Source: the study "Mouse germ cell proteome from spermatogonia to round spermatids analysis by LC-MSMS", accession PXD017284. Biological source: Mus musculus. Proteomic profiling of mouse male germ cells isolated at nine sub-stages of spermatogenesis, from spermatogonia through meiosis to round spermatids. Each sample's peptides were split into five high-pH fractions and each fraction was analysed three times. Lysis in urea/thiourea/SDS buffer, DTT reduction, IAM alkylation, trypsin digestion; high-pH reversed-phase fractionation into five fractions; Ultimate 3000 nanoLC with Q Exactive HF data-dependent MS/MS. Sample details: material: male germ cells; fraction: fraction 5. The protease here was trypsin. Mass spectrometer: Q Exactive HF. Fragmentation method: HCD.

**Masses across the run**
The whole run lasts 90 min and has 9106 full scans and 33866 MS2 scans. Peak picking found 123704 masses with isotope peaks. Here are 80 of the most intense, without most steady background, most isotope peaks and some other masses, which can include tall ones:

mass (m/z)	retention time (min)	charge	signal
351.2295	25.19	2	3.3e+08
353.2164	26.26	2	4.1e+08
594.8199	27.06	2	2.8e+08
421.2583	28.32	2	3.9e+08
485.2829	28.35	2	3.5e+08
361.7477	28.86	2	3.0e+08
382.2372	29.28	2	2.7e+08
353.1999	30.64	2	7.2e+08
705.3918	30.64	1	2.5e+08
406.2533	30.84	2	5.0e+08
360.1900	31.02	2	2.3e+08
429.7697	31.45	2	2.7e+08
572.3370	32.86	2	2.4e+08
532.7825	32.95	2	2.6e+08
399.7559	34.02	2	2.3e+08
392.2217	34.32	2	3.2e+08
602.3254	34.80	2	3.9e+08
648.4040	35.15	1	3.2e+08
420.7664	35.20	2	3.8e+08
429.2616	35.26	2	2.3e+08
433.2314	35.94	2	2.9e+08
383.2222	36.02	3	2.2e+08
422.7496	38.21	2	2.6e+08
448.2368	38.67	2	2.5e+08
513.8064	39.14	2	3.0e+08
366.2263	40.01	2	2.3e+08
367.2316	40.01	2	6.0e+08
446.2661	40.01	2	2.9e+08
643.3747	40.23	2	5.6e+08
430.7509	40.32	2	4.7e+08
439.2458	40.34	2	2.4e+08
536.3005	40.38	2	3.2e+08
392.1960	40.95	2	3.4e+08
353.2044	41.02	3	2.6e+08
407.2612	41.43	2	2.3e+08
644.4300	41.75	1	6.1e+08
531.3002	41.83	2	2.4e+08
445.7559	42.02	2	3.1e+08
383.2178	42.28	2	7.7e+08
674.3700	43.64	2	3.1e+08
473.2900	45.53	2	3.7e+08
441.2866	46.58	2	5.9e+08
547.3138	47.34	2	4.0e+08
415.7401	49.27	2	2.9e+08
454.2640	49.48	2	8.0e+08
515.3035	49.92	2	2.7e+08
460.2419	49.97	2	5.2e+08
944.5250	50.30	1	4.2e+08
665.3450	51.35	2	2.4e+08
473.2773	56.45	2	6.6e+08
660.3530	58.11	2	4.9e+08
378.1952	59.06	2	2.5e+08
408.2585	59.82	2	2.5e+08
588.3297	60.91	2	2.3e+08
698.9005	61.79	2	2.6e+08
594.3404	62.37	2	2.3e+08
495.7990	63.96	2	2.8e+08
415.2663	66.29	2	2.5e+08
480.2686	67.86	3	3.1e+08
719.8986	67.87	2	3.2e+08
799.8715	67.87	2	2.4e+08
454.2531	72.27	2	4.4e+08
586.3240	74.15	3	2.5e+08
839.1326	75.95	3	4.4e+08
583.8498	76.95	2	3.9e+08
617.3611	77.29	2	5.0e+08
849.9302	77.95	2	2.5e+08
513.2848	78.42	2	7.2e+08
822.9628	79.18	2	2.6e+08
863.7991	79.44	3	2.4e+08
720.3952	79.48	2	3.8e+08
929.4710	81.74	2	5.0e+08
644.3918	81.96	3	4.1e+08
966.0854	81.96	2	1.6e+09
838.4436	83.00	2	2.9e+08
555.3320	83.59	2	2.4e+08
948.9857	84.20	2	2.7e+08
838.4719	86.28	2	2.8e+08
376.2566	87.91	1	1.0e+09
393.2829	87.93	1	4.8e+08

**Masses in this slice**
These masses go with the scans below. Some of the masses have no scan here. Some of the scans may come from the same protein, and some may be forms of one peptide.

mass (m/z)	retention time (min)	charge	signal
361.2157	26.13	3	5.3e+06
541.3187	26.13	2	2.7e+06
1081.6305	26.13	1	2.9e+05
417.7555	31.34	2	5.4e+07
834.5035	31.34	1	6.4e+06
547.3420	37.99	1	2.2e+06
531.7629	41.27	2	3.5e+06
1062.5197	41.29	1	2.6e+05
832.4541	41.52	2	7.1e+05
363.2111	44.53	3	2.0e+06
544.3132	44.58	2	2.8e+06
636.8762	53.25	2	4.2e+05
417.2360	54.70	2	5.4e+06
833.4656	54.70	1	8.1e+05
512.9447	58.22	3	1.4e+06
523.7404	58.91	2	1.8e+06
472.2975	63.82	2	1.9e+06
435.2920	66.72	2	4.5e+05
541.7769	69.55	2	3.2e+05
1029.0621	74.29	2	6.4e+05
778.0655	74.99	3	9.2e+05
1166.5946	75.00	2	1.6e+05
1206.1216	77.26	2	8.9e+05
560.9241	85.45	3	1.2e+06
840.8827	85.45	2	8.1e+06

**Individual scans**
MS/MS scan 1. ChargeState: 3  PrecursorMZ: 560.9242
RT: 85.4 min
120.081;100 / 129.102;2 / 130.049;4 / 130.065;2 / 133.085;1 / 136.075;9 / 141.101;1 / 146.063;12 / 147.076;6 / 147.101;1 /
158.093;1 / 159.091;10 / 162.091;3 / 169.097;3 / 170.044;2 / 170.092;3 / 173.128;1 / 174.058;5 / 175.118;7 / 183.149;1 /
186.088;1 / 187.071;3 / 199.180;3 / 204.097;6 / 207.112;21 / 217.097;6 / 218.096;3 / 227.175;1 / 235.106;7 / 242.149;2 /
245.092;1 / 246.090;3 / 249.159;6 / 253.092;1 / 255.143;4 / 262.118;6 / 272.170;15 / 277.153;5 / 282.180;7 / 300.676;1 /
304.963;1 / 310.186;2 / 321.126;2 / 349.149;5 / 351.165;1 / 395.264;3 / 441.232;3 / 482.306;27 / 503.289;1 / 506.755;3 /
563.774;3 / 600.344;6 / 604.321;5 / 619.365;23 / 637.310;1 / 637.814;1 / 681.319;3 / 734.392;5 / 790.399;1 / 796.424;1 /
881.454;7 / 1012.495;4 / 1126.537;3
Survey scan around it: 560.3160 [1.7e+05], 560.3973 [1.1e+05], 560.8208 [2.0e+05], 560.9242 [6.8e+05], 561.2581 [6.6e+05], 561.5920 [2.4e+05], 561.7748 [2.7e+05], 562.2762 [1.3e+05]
Possible identities:
- (ac)-MFSFNMFDHPIPR - 0.99
Source protein: Ubiquitin recognition factor in ER-associated degradation protein 1 (Ufd1, P70362)
Annotation: {"120.081": "Imm-F", "146.063": "a1+", "158.093": "y1-NH3+", "174.058": "b1+", "175.118": "y1+", "207.112": "int. FS-CO", "217.097": "int. FS-H2O", "218.096": "int. NM-CO", "235.106": "int. FS", "246.090": "int. NM", "253.092": "int. DH", "255.143": "y2-NH3+", "262.118": "int. FN", "272.170": "y2+", "310.186": "y5++", "321.126": "b2+", "349.149": "int. SFN", "441.232": "y7++", "482.306": "y4+", "506.755": "y8++", "563.774": "y9++", "619.365": "y5+", "637.310": "y10++", "637.814": "y10++ isotope", "734.392": "y6+", "881.454": "y7+", "1012.495": "y8+", "1126.537": "y9+"}

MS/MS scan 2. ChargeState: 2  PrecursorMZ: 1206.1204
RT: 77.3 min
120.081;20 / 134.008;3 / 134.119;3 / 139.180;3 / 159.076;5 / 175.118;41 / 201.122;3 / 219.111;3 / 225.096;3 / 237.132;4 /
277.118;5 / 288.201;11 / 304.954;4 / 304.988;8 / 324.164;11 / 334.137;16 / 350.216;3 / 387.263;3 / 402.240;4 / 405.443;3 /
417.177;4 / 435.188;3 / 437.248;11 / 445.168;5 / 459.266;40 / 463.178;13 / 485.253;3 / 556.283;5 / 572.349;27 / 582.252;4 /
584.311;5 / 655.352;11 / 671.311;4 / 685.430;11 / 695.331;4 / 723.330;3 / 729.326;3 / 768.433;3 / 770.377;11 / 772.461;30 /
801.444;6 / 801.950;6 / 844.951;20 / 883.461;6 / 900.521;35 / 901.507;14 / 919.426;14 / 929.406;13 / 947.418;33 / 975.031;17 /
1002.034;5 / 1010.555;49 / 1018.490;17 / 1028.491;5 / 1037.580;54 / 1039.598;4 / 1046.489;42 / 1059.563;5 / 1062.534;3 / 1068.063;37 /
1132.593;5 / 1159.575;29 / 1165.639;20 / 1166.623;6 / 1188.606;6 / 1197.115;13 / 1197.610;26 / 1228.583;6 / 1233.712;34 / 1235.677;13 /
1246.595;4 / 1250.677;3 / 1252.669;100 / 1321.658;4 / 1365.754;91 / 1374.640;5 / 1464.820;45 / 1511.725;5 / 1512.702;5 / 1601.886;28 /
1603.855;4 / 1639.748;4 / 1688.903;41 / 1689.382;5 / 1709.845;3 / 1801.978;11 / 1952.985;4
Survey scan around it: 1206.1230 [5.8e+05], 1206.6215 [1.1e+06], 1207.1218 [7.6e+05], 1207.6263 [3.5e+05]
Possible identities:
- FEN(deam)AFLSHVISQHQSLLGNIR - 0.99
Source protein: ATP synthase F(1) complex subunit alpha, mitochondrial (Atp5f1a, Q03265)
Annotation: {"120.081": "Imm-F", "175.118": "y1+", "201.122": "int. LS", "219.111": "int. AF", "225.096": "int. SH", "237.132": "int. HV", "277.118": "b2+", "288.201": "y2+", "324.164": "int. SHV", "334.137": "int. N(deam)AF", "350.216": "int. HVI", "402.240": "y3+", "435.188": "a4+", "437.248": "int. LSHV", "445.168": "b4-H2O+", "459.266": "y4+", "463.178": "b4+", "572.349": "y5+", "685.430": "y6+", "723.330": "b6+", "772.461": "y7+", "801.444": "y14++", "801.950": "y14++ isotope", "844.951": "y15++", "900.521": "y8+", "901.507": "y16++", "919.426": "a8+", "929.406": "b8-H2O+", "947.418": "b8+", "975.031": "y17++", "1002.034": "y18-NH3++", "1010.555": "y18++", "1018.490": "a9+", "1028.491": "b9-H2O+", "1037.580": "y9+", "1046.489": "b9+", "1059.563": "y19-NH3++", "1062.534": "b19++", "1068.063": "y19++", "1132.593": "y20++", "1159.575": "b10+", "1165.639": "y10+", "1197.115": "prec-H2O++", "1197.610": "prec-NH3++", "1228.583": "b11-H2O+", "1246.595": "b11+", "1252.669": "y11+", "1365.754": "y12+", "1374.640": "b12+", "1464.820": "y13+", "1511.725": "b13+", "1601.886": "y14+", "1688.903": "y15+", "1801.978": "y16+", "1952.985": "b17+"}

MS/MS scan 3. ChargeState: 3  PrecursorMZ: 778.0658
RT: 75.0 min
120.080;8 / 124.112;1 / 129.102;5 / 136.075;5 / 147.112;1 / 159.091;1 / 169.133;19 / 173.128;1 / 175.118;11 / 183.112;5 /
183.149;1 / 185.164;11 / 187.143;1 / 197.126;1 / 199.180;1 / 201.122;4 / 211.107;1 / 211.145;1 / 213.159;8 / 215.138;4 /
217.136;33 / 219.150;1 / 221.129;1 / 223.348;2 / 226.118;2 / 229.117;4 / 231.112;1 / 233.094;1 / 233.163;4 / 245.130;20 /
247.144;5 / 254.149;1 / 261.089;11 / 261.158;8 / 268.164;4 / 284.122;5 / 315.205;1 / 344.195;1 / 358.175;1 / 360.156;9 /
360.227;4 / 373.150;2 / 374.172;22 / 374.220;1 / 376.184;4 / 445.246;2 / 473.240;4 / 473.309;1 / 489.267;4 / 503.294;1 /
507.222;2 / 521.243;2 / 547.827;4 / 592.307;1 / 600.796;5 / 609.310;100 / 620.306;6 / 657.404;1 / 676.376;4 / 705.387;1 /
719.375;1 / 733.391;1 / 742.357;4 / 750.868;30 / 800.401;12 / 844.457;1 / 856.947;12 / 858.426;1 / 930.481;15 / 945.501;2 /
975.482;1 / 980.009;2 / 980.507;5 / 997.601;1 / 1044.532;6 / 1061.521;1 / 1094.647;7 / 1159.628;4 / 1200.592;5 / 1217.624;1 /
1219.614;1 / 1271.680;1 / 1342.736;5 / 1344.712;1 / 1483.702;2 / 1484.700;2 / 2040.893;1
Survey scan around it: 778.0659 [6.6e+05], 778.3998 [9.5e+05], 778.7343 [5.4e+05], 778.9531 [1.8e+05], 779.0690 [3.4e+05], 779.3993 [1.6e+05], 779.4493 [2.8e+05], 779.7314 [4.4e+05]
Possible identities:
- IMEVFLVPADPQC(cam)RPIQYR - 0.99
Source protein: Ubiquitin carboxyl-terminal hydrolase 4 (Usp4, P35123)
Annotation: {"120.080": "Imm-F", "136.075": "Imm-Y", "169.133": "int. VP-CO", "175.118": "y1+", "183.149": "int. PI-CO", "185.164": "int. LV-CO", "197.126": "int. VP", "201.122": "int. EV-CO", "211.107": "int. EV-H2O", "211.145": "int. PI", "213.159": "int. LV", "217.136": "a2+", "219.150": "int. VF-CO", "226.118": "int. PQ", "229.117": "int. EV", "233.094": "int. ME-CO", "233.163": "int. FL-CO", "245.130": "b2+", "247.144": "int. VF", "261.089": "int. ME", "261.158": "int. FL", "268.164": "int. VPA", "284.122": "int. PAD", "358.175": "int. EVF-H2O", "360.156": "int. MEV", "360.227": "int. VFL", "374.172": "b3+", "376.184": "int. EVF", "445.246": "a4+", "473.240": "b4+", "489.267": "int. EVFL", "507.222": "int. MEVF", "600.796": "y9-NH3++", "609.310": "y9++", "620.306": "b5+", "676.376": "y5+", "733.391": "b6+", "742.357": "y12-NH3++", "750.868": "y12++", "800.401": "y13++", "856.947": "y14++", "930.481": "y15++", "975.482": "y7-NH3+", "980.009": "y16++", "1044.532": "y17++", "1200.592": "y9-NH3+", "1217.624": "y9+"}

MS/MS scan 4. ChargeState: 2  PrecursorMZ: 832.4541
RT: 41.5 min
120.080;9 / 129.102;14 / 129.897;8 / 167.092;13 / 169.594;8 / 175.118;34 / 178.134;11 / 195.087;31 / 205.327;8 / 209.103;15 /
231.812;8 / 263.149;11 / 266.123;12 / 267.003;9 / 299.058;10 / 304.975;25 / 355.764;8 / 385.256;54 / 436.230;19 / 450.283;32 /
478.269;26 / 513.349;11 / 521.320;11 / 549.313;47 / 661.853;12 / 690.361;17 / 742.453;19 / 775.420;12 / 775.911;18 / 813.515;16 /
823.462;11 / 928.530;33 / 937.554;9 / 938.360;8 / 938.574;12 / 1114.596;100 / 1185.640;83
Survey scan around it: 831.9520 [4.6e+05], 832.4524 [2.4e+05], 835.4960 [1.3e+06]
Possible identities:
- IGIGHAGEWTQKPLR selected as M+1 - 0.99
Source protein: DNA-3-methyladenine glycosylase (Mpg, Q04841)
Annotation: {"167.092": "int. GH-CO", "175.118": "y1+", "195.087": "int. GH", "209.103": "int. HA", "266.123": "int. GHA", "385.256": "y3+", "450.283": "a5+", "478.269": "b5+", "513.349": "y4+", "521.320": "a6+", "549.313": "b6+", "661.853": "y11++", "690.361": "y12++", "742.453": "y6+", "775.420": "y14++", "928.530": "y7+", "1114.596": "y9+", "1185.640": "y10+"}

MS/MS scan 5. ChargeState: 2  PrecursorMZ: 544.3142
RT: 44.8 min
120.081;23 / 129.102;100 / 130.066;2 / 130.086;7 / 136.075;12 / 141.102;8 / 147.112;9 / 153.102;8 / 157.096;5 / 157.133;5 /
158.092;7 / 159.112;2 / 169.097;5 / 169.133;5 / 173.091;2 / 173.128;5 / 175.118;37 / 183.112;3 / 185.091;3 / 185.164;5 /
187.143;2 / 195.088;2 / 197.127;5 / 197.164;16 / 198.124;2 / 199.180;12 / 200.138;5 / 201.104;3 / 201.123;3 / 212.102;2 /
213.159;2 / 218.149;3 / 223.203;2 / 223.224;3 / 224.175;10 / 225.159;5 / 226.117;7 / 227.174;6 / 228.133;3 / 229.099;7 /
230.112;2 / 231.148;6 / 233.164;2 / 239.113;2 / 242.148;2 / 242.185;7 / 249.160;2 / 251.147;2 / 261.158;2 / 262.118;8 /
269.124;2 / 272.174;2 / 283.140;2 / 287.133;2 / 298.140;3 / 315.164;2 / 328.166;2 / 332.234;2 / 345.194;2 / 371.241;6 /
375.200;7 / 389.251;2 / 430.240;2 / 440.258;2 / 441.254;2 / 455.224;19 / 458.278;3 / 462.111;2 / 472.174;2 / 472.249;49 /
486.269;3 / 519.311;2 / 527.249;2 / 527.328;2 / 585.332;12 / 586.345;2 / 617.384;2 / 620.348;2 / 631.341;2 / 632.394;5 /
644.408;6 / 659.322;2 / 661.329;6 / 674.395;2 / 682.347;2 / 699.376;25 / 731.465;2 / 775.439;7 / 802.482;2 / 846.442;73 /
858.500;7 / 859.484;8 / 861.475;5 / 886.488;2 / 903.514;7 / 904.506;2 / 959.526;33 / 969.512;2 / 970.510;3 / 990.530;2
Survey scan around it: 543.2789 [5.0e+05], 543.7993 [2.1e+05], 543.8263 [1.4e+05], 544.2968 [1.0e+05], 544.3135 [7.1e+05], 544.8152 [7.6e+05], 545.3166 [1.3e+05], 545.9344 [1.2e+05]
Possible identities:
- KLFNIPAER - 0.99
Source protein: Ubiquitin carboxyl-terminal hydrolase 4 (Usp4, P35123)
Annotation: {"120.081": "Imm-F", "141.102": "int. PA-CO", "158.092": "y1-NH3+", "169.097": "int. PA", "175.118": "y1+", "200.138": "int. NI-CO", "224.175": "b2-H2O+", "225.159": "b2-NH3+", "228.133": "int. NI", "233.164": "int. LF-CO", "242.185": "b2+", "261.158": "int. LF", "262.118": "int. FN", "287.133": "y2-NH3+", "298.140": "int. PAE", "371.241": "b3-H2O+", "375.200": "y3+", "389.251": "b3+", "455.224": "y4-NH3+", "472.249": "y4+", "486.269": "b4-NH3+", "585.332": "y5+", "682.347": "y6-NH3+", "699.376": "y6+", "846.442": "y7+", "959.526": "y8+"}

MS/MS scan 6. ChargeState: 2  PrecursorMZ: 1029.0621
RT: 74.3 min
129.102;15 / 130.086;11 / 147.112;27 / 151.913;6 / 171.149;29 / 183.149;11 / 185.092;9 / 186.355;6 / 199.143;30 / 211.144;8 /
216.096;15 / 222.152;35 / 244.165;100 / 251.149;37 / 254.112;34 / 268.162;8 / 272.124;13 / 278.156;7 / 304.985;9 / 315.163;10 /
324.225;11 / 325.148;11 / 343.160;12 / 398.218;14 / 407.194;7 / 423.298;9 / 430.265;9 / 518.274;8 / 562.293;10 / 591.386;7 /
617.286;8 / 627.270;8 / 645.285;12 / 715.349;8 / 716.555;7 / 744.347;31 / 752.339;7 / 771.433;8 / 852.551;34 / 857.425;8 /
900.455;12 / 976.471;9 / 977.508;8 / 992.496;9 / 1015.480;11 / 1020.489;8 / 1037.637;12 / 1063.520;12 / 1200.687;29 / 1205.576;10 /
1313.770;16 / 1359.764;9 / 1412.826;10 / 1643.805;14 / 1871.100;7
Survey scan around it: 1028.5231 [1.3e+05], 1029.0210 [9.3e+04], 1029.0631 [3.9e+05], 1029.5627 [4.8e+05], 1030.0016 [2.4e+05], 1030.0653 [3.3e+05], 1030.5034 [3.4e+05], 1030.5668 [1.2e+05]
Possible identities:
- PSSASSGAVLYGQPLLVSVPK - 0.99
Source protein: Ubiquitin carboxyl-terminal hydrolase 4 (Usp4, P35123)
Annotation: {"129.102": "y1-H2O+", "130.086": "y1-NH3+", "147.112": "y1+", "183.149": "int. PL-CO", "185.092": "b2+", "211.144": "int. PL", "216.096": "int. SGA", "244.165": "y2+", "254.112": "b3-H2O+", "272.124": "b3+", "315.163": "a4+", "324.225": "int. PLL", "325.148": "b4-H2O+", "343.160": "b4+", "423.298": "int. PLLV", "430.265": "y4+", "617.286": "a8+", "627.270": "b8-H2O+", "645.285": "b8+", "744.347": "b9+", "852.551": "y8+", "857.425": "b10+", "992.496": "a11+", "1020.489": "b11+", "1037.637": "y10+", "1200.687": "y11+", "1205.576": "b13+", "1313.770": "y12+", "1412.826": "y13+"}

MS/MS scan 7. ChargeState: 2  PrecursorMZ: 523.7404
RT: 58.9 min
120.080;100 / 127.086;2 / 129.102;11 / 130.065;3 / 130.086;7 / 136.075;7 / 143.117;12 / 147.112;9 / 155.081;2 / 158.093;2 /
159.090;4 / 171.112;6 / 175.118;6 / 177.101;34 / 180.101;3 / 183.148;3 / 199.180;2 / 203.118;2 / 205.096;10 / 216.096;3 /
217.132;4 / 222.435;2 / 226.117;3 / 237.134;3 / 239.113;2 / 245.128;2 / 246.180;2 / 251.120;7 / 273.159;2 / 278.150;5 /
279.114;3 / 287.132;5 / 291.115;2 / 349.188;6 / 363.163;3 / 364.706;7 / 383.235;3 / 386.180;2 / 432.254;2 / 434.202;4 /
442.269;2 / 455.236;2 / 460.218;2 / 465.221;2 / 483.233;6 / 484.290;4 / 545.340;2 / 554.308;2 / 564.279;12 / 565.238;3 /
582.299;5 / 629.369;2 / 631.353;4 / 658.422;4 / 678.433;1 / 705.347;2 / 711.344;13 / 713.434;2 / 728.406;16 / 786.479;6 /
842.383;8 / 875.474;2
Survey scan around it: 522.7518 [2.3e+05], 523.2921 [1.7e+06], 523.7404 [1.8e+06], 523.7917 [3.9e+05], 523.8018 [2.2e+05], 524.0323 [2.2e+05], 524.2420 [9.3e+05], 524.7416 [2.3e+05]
Possible identities:
- GFMFSQAMK - 0.99
Source protein: A-kinase anchor protein 10, mitochondrial (Akap10, O88845)
Annotation: {"120.080": "Imm-F", "129.102": "y1-H2O+", "130.086": "y1-NH3+", "147.112": "y1+", "177.101": "a2+", "205.096": "b2+", "216.096": "int. SQ", "251.120": "int. FM-CO", "278.150": "y2+", "279.114": "int. FM", "287.132": "int. SQA", "349.188": "y3+", "363.163": "int. FSQ", "434.202": "int. FSQA", "460.218": "y4-NH3+", "564.279": "y5+", "711.344": "y6+", "842.383": "y7+"}

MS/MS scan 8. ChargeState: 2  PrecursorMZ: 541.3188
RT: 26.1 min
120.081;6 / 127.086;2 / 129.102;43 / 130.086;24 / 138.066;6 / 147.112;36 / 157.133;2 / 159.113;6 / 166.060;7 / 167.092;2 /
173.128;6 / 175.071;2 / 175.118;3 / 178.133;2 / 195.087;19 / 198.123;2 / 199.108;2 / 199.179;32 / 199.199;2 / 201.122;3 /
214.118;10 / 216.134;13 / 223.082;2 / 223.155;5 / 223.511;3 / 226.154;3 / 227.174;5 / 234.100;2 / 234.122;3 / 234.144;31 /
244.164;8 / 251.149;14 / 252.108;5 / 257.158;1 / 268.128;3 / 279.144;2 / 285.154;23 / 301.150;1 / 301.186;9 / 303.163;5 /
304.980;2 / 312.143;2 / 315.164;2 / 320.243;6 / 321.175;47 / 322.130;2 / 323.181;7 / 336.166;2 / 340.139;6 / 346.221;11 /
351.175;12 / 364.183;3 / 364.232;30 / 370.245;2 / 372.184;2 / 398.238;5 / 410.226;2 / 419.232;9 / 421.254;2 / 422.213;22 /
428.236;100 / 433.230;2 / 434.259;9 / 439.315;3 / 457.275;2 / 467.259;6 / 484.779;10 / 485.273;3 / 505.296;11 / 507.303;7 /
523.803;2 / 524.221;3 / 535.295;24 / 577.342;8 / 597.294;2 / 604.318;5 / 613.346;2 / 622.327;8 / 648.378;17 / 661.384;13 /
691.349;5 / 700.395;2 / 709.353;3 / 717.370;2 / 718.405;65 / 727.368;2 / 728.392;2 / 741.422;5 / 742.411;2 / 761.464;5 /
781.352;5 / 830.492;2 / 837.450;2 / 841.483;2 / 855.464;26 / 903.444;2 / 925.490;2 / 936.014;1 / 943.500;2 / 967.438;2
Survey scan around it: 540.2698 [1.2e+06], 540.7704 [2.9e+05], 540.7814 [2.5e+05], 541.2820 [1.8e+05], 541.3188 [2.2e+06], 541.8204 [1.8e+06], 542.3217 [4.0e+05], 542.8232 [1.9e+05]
Possible identities:
- LLHGGVAISSK - 0.99
Source protein: Phosphatidylinositol 4-kinase beta (Pi4kb, Q8BKC8)
Annotation: {"129.102": "y1-H2O+", "130.086": "y1-NH3+", "147.112": "y1+", "167.092": "int. HG-CO", "173.128": "int. IS-CO", "175.071": "int. SS", "195.087": "int. HG", "199.179": "a2+", "201.122": "int. IS", "214.118": "int. GGV", "216.134": "y2-H2O+", "223.155": "int. LH-CO", "227.174": "b2+", "234.144": "y2+", "251.149": "int. LH", "252.108": "int. HGG", "285.154": "int. GGVA", "303.163": "y3-H2O+", "321.175": "y3+", "346.221": "b3-H2O+", "351.175": "int. HGGV", "364.232": "b3+", "419.232": "y9-H2O++", "421.254": "b4+", "428.236": "y9++", "434.259": "y4+", "484.779": "y10++", "505.296": "y5+", "577.342": "b6+", "648.378": "b7+", "661.384": "y7+", "700.395": "y8-H2O+", "718.405": "y8+", "761.464": "b8+", "830.492": "b9-H2O+", "837.450": "y9-H2O+", "855.464": "y9+"}

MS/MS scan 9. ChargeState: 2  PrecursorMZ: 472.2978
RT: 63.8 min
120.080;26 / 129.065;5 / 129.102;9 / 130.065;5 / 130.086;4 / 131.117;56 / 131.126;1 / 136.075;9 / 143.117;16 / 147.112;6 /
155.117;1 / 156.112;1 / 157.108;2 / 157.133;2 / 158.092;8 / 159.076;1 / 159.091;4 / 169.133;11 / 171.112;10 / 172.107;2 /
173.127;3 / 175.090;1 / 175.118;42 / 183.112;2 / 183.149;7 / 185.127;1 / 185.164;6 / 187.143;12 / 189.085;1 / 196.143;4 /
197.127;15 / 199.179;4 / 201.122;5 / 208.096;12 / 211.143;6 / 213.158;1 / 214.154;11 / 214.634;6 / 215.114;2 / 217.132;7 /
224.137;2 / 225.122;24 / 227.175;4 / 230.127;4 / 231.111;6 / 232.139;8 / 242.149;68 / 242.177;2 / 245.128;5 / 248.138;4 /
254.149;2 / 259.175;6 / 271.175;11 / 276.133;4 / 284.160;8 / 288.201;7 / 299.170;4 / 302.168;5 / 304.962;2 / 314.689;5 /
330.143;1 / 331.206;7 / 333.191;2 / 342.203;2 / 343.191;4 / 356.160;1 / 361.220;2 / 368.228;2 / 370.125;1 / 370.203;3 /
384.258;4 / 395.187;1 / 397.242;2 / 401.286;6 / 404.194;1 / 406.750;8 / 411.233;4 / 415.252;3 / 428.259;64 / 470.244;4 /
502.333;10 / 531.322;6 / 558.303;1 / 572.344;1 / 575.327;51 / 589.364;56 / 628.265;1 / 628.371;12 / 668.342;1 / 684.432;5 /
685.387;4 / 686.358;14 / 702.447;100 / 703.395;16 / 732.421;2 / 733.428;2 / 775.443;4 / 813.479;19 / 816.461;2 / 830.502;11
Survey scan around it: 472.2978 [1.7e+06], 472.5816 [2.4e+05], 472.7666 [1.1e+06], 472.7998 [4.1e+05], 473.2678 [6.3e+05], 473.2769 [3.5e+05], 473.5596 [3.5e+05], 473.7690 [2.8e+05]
Possible identities:
- IQLSTLLR - 0.60
- LQISTLLR - 0.40
Source protein: TBC1 domain family member 15 (Tbc1d15, Q9CXF4) (or a close relative)
Annotation, assuming the first: {"157.108": "y1-H2O+", "158.092": "y1-NH3+", "173.127": "int. LS-CO", "175.118": "y1+", "183.112": "int. LS-H2O", "189.085": "int. ST", "199.179": "int. LL-CO", "201.122": "int. LS", "214.154": "a2+", "224.137": "b2-H2O+", "225.122": "b2-NH3+", "227.175": "int. LL", "242.149": "b2+", "271.175": "y2-NH3+", "284.160": "int. LST-H2O", "288.201": "y2+", "302.168": "int. LST", "384.258": "y3-NH3+", "401.286": "y3+", "406.750": "y7-H2O++", "415.252": "int. LSTL", "502.333": "y4+", "589.364": "y5+", "684.432": "y6-H2O+", "702.447": "y6+", "813.479": "y7-NH3+", "830.502": "y7+"}

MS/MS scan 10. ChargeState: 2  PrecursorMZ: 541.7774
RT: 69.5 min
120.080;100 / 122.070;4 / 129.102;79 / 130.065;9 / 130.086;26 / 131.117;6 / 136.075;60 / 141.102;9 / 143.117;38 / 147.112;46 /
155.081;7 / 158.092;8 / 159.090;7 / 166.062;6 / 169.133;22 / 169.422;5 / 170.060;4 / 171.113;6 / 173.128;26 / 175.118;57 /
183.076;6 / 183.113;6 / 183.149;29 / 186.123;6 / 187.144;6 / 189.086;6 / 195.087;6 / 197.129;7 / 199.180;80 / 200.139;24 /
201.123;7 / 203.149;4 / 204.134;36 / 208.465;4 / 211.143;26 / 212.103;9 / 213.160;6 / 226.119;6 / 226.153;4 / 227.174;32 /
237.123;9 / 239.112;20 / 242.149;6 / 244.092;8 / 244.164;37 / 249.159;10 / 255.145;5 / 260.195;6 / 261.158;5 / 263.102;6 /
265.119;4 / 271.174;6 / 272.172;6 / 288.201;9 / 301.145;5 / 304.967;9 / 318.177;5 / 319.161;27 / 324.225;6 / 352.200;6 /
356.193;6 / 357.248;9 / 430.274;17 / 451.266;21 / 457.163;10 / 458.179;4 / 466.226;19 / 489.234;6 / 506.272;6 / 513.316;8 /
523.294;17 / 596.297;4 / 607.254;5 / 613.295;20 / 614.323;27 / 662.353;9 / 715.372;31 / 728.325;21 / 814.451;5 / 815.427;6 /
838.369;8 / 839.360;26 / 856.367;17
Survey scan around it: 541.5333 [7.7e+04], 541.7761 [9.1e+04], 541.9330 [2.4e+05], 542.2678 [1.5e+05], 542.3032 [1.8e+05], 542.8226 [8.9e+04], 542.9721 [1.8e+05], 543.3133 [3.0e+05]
Possible identities: no peptide assigned

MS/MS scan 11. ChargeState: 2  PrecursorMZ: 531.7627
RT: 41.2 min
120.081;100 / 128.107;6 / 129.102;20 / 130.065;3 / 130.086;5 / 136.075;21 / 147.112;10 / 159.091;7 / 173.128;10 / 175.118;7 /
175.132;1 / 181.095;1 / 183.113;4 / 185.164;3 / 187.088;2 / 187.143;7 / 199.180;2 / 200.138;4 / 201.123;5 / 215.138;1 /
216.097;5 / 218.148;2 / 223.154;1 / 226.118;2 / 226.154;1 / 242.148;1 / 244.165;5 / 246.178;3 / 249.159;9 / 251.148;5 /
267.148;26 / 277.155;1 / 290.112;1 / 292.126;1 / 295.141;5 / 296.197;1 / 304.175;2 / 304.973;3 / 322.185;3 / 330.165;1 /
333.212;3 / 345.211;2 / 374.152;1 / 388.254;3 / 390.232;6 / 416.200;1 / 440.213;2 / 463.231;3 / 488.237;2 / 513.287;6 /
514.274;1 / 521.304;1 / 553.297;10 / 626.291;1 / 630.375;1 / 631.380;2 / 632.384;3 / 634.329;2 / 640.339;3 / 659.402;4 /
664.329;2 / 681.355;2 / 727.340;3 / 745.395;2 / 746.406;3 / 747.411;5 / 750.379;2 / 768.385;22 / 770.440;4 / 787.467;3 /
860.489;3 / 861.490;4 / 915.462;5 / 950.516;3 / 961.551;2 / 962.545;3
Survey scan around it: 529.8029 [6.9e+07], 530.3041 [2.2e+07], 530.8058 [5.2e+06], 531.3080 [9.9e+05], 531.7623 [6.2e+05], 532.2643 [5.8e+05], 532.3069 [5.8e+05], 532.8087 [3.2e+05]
Possible identities:
- FFSQYGSVK - 0.99
Source protein: Protein boule-like (Boll, Q924M5)
Annotation: {"120.081": "Imm-F", "129.102": "y1-H2O+", "130.086": "y1-NH3+", "136.075": "Imm-Y", "147.112": "y1+", "216.097": "int. SQ", "246.178": "y2+", "267.148": "a2+", "277.155": "y5++", "292.126": "int. QY", "295.141": "b2+", "333.212": "y3+", "390.232": "y4+", "553.297": "y5+", "664.329": "y6-NH3+", "681.355": "y6+", "750.379": "y7-H2O+", "768.385": "y7+", "915.462": "y8+"}
Another precursor seems to contribute: HLAPGGTMVTYGGMAK (3+, m/z 530.93): y2+ 218.148, b2+ 251.148, b3+ 322.185, y5+ 463.231, y6+ 626.291, b7+ 634.329, y7+ 727.340

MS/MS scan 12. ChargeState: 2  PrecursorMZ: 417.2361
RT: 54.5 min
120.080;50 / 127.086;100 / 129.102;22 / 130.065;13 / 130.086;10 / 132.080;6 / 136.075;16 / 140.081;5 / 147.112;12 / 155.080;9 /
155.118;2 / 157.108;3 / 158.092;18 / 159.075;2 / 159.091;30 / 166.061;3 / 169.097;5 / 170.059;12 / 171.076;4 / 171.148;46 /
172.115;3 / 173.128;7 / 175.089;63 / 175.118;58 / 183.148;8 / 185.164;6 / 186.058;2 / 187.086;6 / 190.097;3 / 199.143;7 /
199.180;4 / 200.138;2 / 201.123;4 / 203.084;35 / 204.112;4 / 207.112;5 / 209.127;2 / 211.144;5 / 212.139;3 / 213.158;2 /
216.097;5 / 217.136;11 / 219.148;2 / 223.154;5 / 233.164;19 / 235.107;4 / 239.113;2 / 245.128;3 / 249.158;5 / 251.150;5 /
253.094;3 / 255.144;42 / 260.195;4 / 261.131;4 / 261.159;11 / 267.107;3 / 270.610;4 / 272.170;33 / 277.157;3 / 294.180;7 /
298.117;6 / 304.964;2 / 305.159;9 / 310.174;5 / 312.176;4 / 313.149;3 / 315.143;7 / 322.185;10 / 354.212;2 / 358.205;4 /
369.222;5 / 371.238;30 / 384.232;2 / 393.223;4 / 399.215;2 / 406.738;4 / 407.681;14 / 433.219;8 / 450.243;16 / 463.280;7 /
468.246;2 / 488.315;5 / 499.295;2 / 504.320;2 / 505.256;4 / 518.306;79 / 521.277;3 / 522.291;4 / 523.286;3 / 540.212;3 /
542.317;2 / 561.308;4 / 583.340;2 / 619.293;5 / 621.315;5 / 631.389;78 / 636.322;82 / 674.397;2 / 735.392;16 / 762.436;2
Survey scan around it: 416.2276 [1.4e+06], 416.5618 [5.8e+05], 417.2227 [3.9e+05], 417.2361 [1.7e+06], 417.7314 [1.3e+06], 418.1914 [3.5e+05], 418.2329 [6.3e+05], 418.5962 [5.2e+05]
Possible identities:
- AMLFVPR - 0.99
Source protein: Xaa-Pro aminopeptidase 3 (Xpnpep3, B7ZMP1)
Annotation: {"120.080": "Imm-F", "157.108": "y1-H2O+", "158.092": "y1-NH3+", "175.089": "a2+", "175.118": "y1+", "203.084": "b2+", "217.136": "int. ML-CO", "233.164": "int. LF-CO", "245.128": "int. ML", "255.144": "y2-NH3+", "261.159": "int. LF", "272.170": "y2+", "354.212": "y3-NH3+", "371.238": "y3+", "518.306": "y4+", "631.389": "y5+", "762.436": "y6+"}

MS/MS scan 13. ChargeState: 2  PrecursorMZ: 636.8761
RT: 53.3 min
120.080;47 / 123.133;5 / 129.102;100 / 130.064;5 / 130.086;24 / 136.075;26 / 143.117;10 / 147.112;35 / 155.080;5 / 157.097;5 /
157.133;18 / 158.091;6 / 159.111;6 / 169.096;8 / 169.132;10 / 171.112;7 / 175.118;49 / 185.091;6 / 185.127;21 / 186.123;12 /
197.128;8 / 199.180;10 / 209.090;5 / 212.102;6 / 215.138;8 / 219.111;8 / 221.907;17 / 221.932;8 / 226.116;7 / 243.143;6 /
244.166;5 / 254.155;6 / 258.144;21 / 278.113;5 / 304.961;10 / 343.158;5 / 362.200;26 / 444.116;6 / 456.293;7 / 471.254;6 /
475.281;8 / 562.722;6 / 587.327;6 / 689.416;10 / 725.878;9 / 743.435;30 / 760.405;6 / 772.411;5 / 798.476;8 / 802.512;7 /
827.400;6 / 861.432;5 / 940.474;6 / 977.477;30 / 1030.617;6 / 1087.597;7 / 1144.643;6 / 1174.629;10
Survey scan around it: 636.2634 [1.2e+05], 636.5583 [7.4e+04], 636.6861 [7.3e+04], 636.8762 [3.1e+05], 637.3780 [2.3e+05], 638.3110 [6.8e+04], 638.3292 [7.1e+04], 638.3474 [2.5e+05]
Possible identities:
- KNDIITIISQK - 0.99
Source protein: Small G protein signaling modulator 3 (Sgsm3, Q8VCZ6)
Annotation: {"129.102": "y1-H2O+", "130.086": "y1-NH3+", "147.112": "y1+", "226.116": "b2-NH3+", "243.143": "b2+", "258.144": "y2-NH3+", "343.158": "int. NDI", "362.200": "y3+", "471.254": "b4+", "475.281": "y4+", "689.416": "y6+", "798.476": "b7+", "802.512": "y7+", "1030.617": "y9+", "1144.643": "y10+"}

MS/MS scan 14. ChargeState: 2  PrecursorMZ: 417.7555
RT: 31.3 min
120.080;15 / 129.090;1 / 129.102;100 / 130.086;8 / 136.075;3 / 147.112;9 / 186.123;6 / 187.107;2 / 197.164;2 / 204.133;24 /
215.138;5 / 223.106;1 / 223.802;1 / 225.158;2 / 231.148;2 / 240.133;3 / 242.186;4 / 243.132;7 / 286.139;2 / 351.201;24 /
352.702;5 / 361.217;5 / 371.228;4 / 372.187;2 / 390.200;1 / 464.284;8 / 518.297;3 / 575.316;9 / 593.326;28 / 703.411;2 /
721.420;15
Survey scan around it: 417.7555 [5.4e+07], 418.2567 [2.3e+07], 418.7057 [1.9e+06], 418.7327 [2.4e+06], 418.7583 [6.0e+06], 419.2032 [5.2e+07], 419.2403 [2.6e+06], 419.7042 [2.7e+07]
Possible identities:
- LKELFGK - 0.95
Source protein: Polyadenylate-binding protein 1 (Pabpc1, P29341) (or a close relative)
Annotation: {"120.080": "Imm-F", "129.102": "y1-H2O+", "130.086": "y1-NH3+", "147.112": "y1+", "186.123": "y2-H2O+", "187.107": "y2-NH3+", "204.133": "y2+", "215.138": "int. EL-CO", "225.158": "b2-NH3+", "242.186": "b2+", "243.132": "int. EL", "351.201": "y3+", "352.702": "y6-NH3++", "361.217": "y6++", "371.228": "b3+", "390.200": "int. ELF", "464.284": "y4+", "518.297": "int. KELF", "575.316": "y5-H2O+", "593.326": "y5+", "703.411": "y6-H2O+", "721.420": "y6+"}

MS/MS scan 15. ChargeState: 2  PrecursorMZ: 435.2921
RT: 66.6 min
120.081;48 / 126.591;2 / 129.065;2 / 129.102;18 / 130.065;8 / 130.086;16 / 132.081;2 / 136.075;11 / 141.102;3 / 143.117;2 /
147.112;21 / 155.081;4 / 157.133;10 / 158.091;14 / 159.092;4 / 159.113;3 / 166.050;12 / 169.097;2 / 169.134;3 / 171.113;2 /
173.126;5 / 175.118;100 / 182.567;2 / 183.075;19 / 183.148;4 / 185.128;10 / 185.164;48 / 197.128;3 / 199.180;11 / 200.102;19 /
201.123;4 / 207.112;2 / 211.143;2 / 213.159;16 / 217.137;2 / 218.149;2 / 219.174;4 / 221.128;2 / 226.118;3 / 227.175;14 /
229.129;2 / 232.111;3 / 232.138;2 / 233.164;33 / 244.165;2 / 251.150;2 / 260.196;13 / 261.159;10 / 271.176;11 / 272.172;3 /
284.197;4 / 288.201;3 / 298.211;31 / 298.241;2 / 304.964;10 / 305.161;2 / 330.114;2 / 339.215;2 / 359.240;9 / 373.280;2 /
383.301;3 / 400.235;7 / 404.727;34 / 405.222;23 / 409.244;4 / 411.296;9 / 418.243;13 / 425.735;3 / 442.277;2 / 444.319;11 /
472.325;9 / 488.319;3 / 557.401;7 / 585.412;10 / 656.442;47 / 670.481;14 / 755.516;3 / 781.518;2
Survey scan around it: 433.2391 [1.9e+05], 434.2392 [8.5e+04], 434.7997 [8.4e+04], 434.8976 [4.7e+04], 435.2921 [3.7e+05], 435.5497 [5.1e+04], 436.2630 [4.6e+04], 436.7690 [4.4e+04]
Possible identities:
- AQILALLK - 0.99
Source protein: 5'-3' DNA helicase ZGRF1 (Zgrf1, Q0VGT4)
Annotation: {"129.102": "y1-H2O+", "130.086": "y1-NH3+", "147.112": "y1+", "183.075": "b2-NH3+", "200.102": "b2+", "260.196": "y2+", "373.280": "y3+", "409.244": "b4-NH3+", "444.319": "y4+", "557.401": "y5+", "670.481": "y6+", "781.518": "y7-NH3+"}

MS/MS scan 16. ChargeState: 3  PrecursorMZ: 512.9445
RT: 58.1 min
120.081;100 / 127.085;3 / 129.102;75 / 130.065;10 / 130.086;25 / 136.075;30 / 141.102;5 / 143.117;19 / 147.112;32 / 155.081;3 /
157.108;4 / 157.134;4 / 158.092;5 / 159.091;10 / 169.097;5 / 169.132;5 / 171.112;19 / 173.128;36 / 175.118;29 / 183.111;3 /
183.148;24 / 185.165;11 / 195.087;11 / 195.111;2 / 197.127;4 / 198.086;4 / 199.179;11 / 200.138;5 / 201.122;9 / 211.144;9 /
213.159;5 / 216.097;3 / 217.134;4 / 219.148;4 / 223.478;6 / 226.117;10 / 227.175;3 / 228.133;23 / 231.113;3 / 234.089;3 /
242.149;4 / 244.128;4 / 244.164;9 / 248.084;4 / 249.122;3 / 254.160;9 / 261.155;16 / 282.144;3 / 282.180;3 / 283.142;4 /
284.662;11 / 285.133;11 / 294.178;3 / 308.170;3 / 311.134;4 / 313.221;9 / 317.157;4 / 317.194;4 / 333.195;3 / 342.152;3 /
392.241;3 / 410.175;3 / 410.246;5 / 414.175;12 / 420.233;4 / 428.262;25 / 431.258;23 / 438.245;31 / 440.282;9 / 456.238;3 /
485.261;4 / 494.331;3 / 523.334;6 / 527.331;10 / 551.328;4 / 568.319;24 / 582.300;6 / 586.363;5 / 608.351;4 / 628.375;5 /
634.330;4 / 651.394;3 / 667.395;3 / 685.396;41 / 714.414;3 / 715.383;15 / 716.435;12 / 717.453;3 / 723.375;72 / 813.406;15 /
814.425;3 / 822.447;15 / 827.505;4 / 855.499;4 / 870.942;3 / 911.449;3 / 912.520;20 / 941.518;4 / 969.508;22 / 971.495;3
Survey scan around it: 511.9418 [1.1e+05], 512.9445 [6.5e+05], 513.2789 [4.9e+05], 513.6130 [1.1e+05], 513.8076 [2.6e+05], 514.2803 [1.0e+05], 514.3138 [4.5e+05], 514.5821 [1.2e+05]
Possible identities:
- RPPSIGDVFHGLNK - 0.99
Source protein: Protein FAM193A (Fam193a, Q8CGI1)
Annotation: {"120.081": "Imm-F", "129.102": "y1-H2O+", "130.086": "y1-NH3+", "147.112": "y1+", "244.128": "y2-NH3+", "254.160": "b2+", "261.155": "y2+", "282.144": "int. PPS", "284.662": "y5++", "308.170": "int. HGL", "342.152": "int. FHG", "410.246": "a4+", "420.233": "b4-H2O+", "431.258": "y4+", "438.245": "b4+", "456.238": "y8-H2O++", "485.261": "b9++", "523.334": "a5+", "551.328": "b5+", "568.319": "y5+", "582.300": "b11++", "608.351": "b6+", "715.383": "y6+", "723.375": "b7+", "822.447": "b8+", "941.518": "a9+", "969.508": "b9+"}

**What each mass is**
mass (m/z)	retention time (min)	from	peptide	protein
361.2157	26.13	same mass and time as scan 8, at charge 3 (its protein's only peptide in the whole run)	LLHGGVAISSK	Pi4kb (rests on one peptide)
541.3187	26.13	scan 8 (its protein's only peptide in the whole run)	LLHGGVAISSK	Pi4kb (rests on one peptide)
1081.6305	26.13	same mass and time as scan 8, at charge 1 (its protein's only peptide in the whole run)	LLHGGVAISSK	Pi4kb (rests on one peptide)
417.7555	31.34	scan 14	LKELFGK	Pabpc1 (or a close relative)
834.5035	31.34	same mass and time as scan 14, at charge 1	LKELFGK	Pabpc1 (or a close relative)
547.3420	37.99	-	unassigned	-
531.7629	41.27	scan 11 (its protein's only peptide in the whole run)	FFSQYGSVK	Boll (rests on one peptide)
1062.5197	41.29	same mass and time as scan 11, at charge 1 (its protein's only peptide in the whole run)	FFSQYGSVK	Boll (rests on one peptide)
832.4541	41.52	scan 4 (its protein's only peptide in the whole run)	IGIGHAGEWTQKPLR selected as M+1	Mpg (rests on one peptide)
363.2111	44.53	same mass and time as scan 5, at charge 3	KLFNIPAER	Usp4
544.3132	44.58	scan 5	KLFNIPAER	Usp4
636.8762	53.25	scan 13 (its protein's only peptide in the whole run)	KNDIITIISQK	Sgsm3 (rests on one peptide)
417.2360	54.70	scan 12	AMLFVPR	Xpnpep3
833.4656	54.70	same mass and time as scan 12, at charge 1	AMLFVPR	Xpnpep3
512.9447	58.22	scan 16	RPPSIGDVFHGLNK	Fam193a
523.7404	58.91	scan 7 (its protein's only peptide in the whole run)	GFMFSQAMK	Akap10 (rests on one peptide)
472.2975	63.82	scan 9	IQLSTLLR (I or L uncertain)	Tbc1d15 (or a close relative)
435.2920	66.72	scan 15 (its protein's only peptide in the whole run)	AQILALLK	Zgrf1 (rests on one peptide)
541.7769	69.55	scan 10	unassigned	-
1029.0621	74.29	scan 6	PSSASSGAVLYGQPLLVSVPK	Usp4
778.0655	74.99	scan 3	IMEVFLVPADPQC(cam)RPIQYR	Usp4
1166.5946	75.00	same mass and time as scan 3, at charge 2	IMEVFLVPADPQC(cam)RPIQYR	Usp4
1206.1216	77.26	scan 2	FEN(deam)AFLSHVISQHQSLLGNIR	Atp5f1a
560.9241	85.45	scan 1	(ac)-MFSFNMFDHPIPR	Ufd1
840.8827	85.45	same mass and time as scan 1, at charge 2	(ac)-MFSFNMFDHPIPR	Ufd1

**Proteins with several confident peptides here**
- Scans 3, 5 and 6: 3 peptides of Ubiquitin carboxyl-terminal hydrolase 4 (Usp4, P35123). These scans cover residues 171-179, 488-506 and 591-611 of its 962 residues.